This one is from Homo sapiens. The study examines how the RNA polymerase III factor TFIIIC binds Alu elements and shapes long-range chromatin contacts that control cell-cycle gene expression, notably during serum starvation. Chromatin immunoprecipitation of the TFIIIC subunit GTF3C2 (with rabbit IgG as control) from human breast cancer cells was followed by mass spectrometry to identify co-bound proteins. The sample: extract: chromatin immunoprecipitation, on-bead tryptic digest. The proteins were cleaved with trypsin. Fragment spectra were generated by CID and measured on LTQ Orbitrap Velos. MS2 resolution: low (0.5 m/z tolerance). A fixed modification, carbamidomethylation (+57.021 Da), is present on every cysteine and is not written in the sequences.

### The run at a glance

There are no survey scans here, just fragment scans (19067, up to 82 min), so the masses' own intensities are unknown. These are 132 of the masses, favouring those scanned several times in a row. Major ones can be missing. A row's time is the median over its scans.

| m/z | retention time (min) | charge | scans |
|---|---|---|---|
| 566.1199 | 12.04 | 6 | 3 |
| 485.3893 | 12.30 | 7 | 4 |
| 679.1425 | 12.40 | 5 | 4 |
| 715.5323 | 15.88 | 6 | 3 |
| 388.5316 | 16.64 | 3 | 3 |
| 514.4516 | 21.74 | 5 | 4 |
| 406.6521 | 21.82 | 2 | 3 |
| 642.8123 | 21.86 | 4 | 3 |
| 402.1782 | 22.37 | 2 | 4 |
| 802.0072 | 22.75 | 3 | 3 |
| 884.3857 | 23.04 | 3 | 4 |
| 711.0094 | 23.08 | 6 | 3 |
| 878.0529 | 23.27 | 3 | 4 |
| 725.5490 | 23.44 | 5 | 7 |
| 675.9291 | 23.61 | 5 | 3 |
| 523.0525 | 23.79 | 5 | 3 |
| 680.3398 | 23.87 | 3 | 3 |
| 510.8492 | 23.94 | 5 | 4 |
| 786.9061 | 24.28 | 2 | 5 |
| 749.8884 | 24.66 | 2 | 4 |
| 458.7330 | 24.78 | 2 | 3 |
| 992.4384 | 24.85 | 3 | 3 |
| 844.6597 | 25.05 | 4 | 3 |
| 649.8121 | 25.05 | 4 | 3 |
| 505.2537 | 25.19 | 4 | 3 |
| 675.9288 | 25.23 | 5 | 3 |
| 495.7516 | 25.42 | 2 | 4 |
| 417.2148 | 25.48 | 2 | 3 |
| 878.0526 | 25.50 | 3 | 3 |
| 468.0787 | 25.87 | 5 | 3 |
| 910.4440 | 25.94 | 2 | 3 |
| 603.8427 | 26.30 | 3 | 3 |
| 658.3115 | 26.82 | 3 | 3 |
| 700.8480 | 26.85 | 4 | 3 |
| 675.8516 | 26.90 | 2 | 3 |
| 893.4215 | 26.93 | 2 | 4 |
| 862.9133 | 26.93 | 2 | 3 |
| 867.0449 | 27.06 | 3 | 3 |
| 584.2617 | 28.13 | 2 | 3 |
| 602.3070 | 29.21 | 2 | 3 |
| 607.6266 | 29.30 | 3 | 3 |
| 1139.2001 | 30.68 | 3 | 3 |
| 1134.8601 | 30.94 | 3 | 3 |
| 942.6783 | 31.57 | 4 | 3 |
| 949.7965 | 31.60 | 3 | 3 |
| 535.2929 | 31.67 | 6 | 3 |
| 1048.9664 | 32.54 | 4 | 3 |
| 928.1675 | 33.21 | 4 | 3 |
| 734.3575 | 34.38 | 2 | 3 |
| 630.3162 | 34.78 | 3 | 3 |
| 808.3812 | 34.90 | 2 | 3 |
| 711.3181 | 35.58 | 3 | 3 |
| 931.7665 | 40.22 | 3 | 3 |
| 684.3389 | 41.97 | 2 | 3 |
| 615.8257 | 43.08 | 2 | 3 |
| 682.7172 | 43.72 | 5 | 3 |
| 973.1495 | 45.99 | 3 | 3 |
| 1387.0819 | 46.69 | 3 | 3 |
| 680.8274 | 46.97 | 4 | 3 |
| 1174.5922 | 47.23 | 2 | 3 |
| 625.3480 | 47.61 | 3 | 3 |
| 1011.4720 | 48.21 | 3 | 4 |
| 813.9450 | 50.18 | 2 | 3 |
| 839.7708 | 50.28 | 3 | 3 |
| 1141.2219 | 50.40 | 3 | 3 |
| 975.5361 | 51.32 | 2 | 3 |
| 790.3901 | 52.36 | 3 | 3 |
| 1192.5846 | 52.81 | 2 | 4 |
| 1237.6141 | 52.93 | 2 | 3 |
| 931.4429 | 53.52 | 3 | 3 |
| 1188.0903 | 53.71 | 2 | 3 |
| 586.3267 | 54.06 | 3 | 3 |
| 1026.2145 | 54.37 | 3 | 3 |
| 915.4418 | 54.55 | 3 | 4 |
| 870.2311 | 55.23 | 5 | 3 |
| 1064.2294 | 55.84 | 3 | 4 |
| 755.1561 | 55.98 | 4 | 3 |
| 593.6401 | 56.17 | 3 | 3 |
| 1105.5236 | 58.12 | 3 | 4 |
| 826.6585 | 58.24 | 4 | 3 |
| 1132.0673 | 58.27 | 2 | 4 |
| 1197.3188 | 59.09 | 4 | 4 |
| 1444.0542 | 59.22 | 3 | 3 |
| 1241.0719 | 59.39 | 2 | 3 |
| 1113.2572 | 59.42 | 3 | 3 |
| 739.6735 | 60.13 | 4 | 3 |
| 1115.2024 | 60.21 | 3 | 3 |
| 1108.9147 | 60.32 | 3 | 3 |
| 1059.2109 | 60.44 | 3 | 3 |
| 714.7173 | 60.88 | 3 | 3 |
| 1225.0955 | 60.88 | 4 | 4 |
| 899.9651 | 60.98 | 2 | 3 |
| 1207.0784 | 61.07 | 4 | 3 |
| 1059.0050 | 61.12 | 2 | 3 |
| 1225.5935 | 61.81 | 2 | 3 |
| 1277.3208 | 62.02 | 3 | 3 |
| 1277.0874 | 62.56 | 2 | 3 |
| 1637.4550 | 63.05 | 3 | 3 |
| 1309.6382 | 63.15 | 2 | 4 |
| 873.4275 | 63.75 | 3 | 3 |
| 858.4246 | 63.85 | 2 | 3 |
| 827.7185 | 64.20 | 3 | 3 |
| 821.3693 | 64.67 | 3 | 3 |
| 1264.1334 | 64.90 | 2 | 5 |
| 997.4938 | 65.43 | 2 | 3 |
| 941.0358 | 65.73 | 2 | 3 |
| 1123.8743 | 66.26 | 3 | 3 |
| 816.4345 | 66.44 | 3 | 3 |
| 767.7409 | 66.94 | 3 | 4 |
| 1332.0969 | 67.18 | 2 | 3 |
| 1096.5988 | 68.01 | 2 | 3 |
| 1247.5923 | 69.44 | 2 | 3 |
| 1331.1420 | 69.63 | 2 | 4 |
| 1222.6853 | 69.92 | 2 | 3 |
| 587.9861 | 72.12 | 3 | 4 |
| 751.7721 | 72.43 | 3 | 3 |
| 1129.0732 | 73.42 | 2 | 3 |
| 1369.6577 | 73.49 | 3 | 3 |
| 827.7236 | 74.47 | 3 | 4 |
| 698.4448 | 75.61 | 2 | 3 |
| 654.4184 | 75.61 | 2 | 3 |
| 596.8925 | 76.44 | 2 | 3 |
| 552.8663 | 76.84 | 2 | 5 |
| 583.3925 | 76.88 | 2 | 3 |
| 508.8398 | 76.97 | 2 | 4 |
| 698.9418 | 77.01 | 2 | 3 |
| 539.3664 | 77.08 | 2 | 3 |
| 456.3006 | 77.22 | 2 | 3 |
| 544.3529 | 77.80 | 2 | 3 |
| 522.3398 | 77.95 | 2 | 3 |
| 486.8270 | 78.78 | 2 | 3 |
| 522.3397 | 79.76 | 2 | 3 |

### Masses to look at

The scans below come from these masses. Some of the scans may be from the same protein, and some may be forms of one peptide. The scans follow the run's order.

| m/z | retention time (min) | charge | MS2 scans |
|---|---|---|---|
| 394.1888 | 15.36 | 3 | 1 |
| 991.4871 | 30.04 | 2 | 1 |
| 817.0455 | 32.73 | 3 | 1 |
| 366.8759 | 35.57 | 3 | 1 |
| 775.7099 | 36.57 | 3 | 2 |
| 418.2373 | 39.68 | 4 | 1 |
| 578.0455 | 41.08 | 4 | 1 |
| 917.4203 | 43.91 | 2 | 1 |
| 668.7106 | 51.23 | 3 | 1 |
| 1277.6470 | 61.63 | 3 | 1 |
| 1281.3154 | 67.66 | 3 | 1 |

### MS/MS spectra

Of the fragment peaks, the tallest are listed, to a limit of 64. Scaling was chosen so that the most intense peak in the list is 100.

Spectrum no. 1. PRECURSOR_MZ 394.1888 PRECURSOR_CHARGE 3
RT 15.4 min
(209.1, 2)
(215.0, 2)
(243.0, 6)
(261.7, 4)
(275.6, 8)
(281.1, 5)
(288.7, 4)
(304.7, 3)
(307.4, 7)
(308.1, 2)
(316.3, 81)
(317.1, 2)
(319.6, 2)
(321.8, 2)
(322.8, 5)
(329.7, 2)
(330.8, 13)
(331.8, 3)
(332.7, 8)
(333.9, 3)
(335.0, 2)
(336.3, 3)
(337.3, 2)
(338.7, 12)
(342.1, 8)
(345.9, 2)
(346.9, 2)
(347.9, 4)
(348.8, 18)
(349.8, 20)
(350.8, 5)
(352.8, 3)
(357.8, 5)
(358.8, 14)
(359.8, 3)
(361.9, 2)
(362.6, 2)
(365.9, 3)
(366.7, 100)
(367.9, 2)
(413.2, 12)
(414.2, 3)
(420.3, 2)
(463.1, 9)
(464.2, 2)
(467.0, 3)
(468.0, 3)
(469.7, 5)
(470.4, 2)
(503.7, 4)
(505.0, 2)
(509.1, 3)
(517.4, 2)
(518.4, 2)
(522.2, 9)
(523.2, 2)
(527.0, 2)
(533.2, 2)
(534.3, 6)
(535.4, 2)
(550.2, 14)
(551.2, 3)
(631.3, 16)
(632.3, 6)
Fragment matches: -
Proposed sequence: no reliable match

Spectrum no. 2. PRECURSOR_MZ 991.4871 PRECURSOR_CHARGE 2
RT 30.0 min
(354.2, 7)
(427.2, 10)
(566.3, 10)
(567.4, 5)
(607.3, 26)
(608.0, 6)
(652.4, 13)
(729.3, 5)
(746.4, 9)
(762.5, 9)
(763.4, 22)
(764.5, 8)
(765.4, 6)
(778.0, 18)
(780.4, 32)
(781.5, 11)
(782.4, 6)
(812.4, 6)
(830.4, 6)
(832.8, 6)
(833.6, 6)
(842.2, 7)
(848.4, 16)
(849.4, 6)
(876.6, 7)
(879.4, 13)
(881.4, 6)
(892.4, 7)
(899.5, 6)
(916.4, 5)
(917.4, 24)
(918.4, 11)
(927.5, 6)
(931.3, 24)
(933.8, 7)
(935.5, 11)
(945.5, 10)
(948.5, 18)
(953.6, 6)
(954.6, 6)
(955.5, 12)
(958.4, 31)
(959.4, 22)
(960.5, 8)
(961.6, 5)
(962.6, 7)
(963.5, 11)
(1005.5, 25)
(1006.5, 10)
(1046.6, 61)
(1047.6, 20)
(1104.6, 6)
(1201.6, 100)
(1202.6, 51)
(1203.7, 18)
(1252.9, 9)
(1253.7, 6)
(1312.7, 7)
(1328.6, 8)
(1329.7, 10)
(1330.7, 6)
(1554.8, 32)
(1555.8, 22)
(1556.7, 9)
Fragment matches: 879.4 y7 | 1104.6 y10 +GAP | 1201.6 y11 +P | 1329.7 y12 +Q | 729.3 y13(2+) +Q | 1554.8 y14 +P | 778.0 y14(2+) | 427.2 b4 | 652.4 b6 +PQ | 780.4 b7 +Q | 1005.5 b10 +PGA | 958.4 y8-H2O | 1312.7 y12-NH3 | 762.5 b7-H2O | 763.4 b7-NH3 | 916.4 b9-H2O | 917.4 b9-NH3 | 764.5 b7-NH3 13C | 781.5 b7 13C | 918.4 b9-NH3 13C | 1006.5 b10 13C | 1202.6 y11 13C | 1330.7 y12 13C | 1555.8 y14 13C
Proposed sequence: IGQQPQQPGAPPQQDYTK with an M+1 precursor [low]; IGQQPQQ[+0.9840]PGAPPQQDYTK [very low]; IGQQPQ[+0.9840]QPGAPPQQDYTK [very low]
Protein: Far upstream element-binding protein 2 (KHSRP, Q92945), if the peptide is right

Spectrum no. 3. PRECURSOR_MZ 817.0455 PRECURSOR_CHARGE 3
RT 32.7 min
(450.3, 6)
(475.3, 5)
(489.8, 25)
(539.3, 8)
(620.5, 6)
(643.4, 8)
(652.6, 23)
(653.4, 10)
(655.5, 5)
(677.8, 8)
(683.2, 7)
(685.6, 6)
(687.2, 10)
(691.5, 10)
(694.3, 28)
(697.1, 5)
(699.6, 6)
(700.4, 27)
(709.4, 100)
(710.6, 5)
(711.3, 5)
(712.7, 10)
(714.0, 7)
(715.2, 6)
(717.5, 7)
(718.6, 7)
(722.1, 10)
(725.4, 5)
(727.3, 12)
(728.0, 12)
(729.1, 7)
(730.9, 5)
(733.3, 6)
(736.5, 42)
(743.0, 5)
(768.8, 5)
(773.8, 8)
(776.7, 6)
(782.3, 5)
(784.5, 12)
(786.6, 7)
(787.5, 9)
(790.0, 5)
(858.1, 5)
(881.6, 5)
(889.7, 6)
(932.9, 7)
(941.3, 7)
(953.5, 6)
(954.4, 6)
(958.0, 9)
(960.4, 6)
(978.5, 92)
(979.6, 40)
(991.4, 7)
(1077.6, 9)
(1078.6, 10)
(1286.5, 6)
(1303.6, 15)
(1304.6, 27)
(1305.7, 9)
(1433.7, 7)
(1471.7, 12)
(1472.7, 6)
Fragment matches: 450.3 y4 | 620.5 y6 +GI | 881.6 y9 +SSS | 978.5 y10 +P | 489.8 y10(2+) | 1077.6 y11 +V | 539.3 y11(2+) | 687.2 b13(2+) | 1471.7 b14 +V | 736.5 b14(2+) | 677.8 b13-H2O(2+) | 727.3 b14-H2O(2+) | 979.6 y10 13C | 1472.7 b14 13C
Proposed sequence: GKLSAEENPDDSEVPSSSGIN[+0.9840]STK [high]
Protein: General transcription factor 3C polypeptide 3 (GTF3C3, Q9Y5Q9)

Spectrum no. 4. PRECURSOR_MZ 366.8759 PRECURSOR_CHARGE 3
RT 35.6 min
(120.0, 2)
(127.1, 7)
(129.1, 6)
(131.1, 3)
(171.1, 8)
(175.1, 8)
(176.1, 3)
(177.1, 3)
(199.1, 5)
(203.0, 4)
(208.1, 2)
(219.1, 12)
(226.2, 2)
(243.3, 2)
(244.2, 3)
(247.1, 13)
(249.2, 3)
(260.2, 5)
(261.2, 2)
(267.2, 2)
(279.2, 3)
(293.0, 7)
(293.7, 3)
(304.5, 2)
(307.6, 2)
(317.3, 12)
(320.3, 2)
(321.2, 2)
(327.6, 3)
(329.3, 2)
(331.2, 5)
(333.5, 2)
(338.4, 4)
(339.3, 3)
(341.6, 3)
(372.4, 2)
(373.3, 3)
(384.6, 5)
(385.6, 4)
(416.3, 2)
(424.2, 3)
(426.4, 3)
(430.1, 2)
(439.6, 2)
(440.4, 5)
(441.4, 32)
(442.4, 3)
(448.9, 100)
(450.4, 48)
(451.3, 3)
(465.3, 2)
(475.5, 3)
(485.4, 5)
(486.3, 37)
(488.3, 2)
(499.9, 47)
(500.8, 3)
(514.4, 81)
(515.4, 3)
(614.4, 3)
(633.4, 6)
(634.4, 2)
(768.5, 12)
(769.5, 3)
Fragment matches: 175.1 y1 +R | 448.9 y8(2+) | 203.0 b2 +SD | 260.2 b3 +G | 768.5 y6 or b8
Proposed sequence: SDGAAIPRRR [high]; AMKPWIQPK [very low]
Protein: SLIT-ROBO Rho GTPase-activating protein 3 (SRGAP3, O43295)

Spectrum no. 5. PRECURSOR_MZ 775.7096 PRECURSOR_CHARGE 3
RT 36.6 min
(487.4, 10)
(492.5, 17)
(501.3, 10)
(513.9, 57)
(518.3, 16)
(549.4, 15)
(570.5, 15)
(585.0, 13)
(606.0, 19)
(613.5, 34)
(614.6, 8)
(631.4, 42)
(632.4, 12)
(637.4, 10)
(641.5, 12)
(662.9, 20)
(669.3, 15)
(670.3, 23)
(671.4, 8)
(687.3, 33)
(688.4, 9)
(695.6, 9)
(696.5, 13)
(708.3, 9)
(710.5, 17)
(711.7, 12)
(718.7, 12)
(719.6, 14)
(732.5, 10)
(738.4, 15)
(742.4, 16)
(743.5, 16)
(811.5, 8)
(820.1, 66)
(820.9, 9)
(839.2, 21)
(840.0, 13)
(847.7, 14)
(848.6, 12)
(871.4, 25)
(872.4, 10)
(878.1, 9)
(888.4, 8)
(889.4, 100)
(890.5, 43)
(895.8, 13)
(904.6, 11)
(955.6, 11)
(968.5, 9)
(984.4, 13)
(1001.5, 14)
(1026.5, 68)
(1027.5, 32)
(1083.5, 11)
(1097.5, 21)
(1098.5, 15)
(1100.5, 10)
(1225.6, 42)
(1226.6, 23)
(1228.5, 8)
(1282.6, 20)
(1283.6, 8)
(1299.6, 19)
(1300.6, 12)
Fragment matches: 984.4 y8 | 871.4 b7 | 1026.5 b17(2+) | 968.5 b16(2+) or b8-NH3 | 872.4 b7 13C
Proposed sequence: DHFETLKNLENGFYINDQK [high]
Protein: Coiled-coil domain-containing protein 175 (CCDC175, P0C221)

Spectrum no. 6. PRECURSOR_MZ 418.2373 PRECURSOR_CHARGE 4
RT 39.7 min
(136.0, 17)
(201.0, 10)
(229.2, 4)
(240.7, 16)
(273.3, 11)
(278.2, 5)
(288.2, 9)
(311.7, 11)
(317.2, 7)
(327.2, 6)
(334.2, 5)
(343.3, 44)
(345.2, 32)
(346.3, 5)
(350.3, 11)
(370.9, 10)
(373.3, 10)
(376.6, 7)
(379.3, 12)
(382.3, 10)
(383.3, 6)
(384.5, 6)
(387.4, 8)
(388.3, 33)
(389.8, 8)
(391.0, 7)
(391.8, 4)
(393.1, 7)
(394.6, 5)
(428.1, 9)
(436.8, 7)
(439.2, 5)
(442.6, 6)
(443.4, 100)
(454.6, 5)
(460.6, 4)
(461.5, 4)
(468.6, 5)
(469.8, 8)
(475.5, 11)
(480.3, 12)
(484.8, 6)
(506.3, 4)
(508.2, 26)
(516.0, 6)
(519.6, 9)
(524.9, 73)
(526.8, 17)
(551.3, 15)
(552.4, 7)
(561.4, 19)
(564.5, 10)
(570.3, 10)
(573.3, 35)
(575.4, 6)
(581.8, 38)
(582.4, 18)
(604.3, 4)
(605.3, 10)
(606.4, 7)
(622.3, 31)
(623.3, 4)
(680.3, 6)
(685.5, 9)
Fragment matches: 475.5 y4 | 685.5 y6 +PI | 343.3 y6(2+) | 443.4 y8(2+) +SL | 524.9 y9(2+) +Y | 581.8 y10(2+) +N | 388.3 y10(3+) | 345.2 b3 +RST | 508.2 b4 +Y | 622.3 b5 +N | 311.7 b5(2+) | 570.3 y5-H2O | 327.2 b3-H2O | 604.3 b5-H2O | 605.3 b5-NH3 | 317.2 a3 | 136.0 imm(Y) | 623.3 b5 13C
Proposed sequence: RSTYNYSLPITVKK [very high]
Protein: General transcription factor 3C polypeptide 5 (GTF3C5, Q9Y5Q8)

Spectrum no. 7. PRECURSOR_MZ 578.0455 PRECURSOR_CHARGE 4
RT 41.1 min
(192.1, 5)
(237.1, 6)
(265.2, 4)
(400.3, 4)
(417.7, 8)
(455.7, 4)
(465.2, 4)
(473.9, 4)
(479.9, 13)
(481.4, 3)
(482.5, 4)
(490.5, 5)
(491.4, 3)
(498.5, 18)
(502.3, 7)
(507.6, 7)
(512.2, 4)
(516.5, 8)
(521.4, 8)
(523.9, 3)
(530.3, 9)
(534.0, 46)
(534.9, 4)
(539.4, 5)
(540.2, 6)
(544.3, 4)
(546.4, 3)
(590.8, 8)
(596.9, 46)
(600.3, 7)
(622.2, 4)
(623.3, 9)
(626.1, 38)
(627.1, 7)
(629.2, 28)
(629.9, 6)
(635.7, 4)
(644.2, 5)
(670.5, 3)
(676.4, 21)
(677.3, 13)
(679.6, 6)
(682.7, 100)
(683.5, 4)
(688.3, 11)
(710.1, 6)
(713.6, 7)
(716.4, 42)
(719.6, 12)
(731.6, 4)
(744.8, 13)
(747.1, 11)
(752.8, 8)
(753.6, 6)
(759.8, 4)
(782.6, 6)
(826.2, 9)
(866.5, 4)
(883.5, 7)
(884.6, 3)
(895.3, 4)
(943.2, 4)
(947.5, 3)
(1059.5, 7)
Fragment matches: 676.4 y6 | 534.0 y9(2+) +AYR | 626.1 y11(2+) +LA | 417.7 y11(3+) | 747.1 y13(2+) +EI | 782.6 y14(2+) +A | 826.2 y15(2+) +S | 596.9 y16(3+) +H | 943.2 y17(2+) +P | 629.2 y17(3+) | 716.4 y19(3+) +TC | 265.2 b2 +YT | 1059.5 b9 | 530.3 b9(2+) | 237.1 a2 | 498.5 y8(2+) or y13(3+) | 682.7 y12(2+) or y18(3+)
Proposed sequence: YTCPHSAEILAAYRPAVHPR [very high]
Protein: Chloride intracellular channel protein 3 (CLIC3, O95833)

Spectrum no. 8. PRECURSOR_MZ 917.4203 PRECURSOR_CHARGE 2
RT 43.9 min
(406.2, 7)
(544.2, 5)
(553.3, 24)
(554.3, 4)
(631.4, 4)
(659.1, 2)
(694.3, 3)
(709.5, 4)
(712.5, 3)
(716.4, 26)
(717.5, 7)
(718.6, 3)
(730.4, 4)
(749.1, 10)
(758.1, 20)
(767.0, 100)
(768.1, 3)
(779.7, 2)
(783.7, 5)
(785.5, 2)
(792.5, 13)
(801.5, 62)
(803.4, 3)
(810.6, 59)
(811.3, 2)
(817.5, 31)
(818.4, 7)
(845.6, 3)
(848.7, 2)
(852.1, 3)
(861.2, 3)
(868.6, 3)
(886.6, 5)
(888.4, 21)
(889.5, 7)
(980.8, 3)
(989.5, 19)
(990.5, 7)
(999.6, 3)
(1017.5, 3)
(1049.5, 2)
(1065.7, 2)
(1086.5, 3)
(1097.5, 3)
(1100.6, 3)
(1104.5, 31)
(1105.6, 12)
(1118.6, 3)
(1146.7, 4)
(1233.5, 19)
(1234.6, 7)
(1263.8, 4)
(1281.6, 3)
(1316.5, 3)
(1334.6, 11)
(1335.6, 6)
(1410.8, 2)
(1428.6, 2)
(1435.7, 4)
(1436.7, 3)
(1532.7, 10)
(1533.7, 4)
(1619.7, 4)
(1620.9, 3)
Fragment matches: 888.4 y7 | 1017.5 y8 +E | 1104.5 y9 +S | 730.4 b6 | 817.5 b7 +S | 999.6 y8-H2O | 1086.5 y9-H2O | 818.4 b7 13C | 889.5 y7 13C | 1105.6 y9 13C
Proposed sequence: CDEIPDSEPILEFNR [high]
Protein: Protein TALPID3 (KIAA0586, Q9BVV6)

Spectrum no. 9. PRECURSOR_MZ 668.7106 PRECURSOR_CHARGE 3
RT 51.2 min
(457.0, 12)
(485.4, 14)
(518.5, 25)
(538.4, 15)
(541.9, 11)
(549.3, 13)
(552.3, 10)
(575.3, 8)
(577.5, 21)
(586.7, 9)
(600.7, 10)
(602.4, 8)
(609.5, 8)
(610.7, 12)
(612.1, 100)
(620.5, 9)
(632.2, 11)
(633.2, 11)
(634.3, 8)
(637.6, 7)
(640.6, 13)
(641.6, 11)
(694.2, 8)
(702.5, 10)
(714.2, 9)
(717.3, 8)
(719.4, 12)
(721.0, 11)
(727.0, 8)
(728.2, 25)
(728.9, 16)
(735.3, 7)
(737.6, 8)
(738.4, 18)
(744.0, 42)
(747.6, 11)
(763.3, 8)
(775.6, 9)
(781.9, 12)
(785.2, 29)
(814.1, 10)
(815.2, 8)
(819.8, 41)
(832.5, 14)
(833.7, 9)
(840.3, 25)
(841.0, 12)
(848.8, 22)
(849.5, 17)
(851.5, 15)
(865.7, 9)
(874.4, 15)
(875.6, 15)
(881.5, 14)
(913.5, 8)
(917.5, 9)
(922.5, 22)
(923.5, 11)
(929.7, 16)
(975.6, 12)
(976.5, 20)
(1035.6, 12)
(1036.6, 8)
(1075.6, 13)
Fragment matches: 738.4 y5 | 851.5 y6 +I | 922.5 y7 +A | 1035.6 y8 +L | 518.5 y8(2+) | 785.2 y13(2+) | 917.5 y15(2+) +HQ | 612.1 y15(3+) | 549.3 b5 | 719.4 b7 +GL | 832.5 b8 +I | 485.4 b9(2+) +H | 541.9 b10(2+) +L | 702.5 b13(2+) +AIH | 865.7 b15(2+) +YY | 929.7 b16(2+) +Q | 577.5 b11(2+) or b15(3+) | 833.7 b8 13C | 923.5 y7 13C | 1036.6 y8 13C
Proposed sequence: GLHQLGLIHLAIHYYQK [very high]
Protein: General transcription factor 3C polypeptide 3 (GTF3C3, Q9Y5Q9)

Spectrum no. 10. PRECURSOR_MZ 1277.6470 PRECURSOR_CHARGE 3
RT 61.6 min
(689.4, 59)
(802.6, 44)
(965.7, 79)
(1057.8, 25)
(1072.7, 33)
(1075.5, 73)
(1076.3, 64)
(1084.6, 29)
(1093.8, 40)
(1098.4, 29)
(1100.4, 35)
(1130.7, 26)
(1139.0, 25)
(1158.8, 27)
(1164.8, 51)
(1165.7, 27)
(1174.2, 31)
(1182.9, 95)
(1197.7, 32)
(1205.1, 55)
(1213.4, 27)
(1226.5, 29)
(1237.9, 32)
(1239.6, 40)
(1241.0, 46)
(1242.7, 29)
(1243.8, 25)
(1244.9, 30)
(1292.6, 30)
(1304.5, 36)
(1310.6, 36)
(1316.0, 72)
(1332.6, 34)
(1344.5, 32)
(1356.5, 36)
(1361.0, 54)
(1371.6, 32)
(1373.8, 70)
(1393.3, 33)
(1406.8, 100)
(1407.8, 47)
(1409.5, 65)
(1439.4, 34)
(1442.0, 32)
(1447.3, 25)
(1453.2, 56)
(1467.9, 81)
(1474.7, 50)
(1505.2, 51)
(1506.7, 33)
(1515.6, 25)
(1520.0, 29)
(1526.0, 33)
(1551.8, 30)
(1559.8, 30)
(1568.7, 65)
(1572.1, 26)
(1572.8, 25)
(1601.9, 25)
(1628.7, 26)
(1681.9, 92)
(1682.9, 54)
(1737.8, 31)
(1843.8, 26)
Fragment matches: 689.4 y6 | 802.6 y7 +L | 965.7 y8 +Y | 1093.8 y9 +Q | 1164.8 y10 +A | 1406.8 y12 +QN | 1520.0 y13 +I | 1075.5 y19(2+) | 1182.9 y21(2+) +TI | 1239.6 y22(2+) +I | 1373.8 y24(2+) +RI | 1737.8 y31(2+) | 1158.8 y31(3+) | 1467.9 b13 | 1681.9 b15 +TI | 1213.4 b22(2+) | 1515.6 b27(2+) | 1572.1 b28(2+) +L | 1628.7 b29(2+) +L | 1165.7 y10 13C | 1407.8 y12 13C | 1682.9 b15 13C
Proposed sequence: IDEPLEGSEDRIITITGTQDQIQNAQYLLQN[+0.9840]SVK [moderate]; IDEPLEGSEDRIITITGTQDQIQNAQYLLQ[+0.9840]NSVK [very low]
Protein: Heterogeneous nuclear ribonucleoprotein K (HNRNPK, P61978)

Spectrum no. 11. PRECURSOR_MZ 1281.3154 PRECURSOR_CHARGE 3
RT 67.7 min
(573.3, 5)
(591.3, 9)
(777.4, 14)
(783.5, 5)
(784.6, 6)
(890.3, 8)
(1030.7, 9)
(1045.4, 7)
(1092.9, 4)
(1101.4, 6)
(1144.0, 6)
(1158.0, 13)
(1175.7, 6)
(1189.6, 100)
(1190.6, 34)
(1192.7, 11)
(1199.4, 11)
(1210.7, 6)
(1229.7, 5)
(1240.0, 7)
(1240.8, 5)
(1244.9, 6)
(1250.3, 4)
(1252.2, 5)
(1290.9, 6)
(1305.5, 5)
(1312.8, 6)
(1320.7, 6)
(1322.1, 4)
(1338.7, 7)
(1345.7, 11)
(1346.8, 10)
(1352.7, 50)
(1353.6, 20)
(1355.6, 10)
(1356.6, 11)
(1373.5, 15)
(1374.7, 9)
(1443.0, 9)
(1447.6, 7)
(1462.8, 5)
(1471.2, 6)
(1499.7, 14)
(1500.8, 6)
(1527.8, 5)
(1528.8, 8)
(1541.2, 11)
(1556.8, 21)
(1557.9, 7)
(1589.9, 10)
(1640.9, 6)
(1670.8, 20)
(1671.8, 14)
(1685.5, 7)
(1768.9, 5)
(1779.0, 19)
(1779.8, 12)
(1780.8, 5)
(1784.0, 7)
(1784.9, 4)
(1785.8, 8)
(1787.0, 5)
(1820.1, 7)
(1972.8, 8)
Fragment matches: 1244.9 y12 | 1345.7 y13 +T | 1158.0 y22(2+) | 1322.1 y25(2+) +TNI | 1199.4 b11 | 1527.8 b14 +TNI | 1640.9 b15 +I | 1192.7 b22(2+) | 1443.0 b27(2+) | 1556.8 b29(2+) +LD | 1670.8 b31(2+) +LN | 1820.1 b34(2+) +SVL | 1499.7 b28(2+) or a14 | 1346.8 y13 13C
Proposed sequence: MIQTPDADLDVTNIIQ[+0.9840]ADEPTTLTTNALDLNSVLGK [very low]; MIQTPDADLDVTNIIQADEPTTLTTN[+0.9840]ALDLNSVLGK [very low]; MIQTPDADLDVTN[+0.9840]IIQADEPTTLTTNALDLNSVLGK [very low]; MIQTPDADLDVTNIIQADEPTTLTTNALDLN[+0.9840]SVLGK [very low]
Protein: Aminoacyl tRNA synthase complex-interacting multifunctional protein 2 (AIMP2, Q13155), if the peptide is right

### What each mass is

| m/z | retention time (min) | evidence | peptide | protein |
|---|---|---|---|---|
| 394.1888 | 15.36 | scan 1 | not assigned | - |
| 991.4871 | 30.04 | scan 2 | IGQQPQQPGAPPQQDYTK with an M+1 precursor (only a guess) | KHSRP, if the peptide is right |
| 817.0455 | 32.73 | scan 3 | GKLSAEENPDDSEVPSSSGIN[+0.9840]STK | GTF3C3 |
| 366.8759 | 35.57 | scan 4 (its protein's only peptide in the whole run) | SDGAAIPRRR | SRGAP3 (rests on one peptide) |
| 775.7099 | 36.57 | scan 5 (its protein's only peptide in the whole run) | DHFETLKNLENGFYINDQK | CCDC175 (rests on one peptide) |
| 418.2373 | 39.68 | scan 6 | RSTYNYSLPITVKK | GTF3C5 |
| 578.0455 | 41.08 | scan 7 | YTCPHSAEILAAYRPAVHPR | CLIC3 |
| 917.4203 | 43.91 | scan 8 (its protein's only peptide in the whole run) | CDEIPDSEPILEFNR | KIAA0586 (rests on one peptide) |
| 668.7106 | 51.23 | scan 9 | GLHQLGLIHLAIHYYQK | GTF3C3 |
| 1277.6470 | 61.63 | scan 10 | IDEPLEGSEDRIITITGTQDQIQNAQYLLQN[+0.9840]SVK (site uncertain) | HNRNPK |
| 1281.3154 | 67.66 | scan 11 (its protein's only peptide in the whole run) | MIQTPDADLDVTNIIQ[+0.9840]ADEPTTLTTNALDLNSVLGK (only a guess) | AIMP2, if the peptide is right (rests on one peptide) |

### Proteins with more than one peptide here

- Scans 3 and 9: 2 peptides of General transcription factor 3C polypeptide 3 (GTF3C3, Q9Y5Q9). These scans cover residues 40-63 and 820-836 of its 886 residues.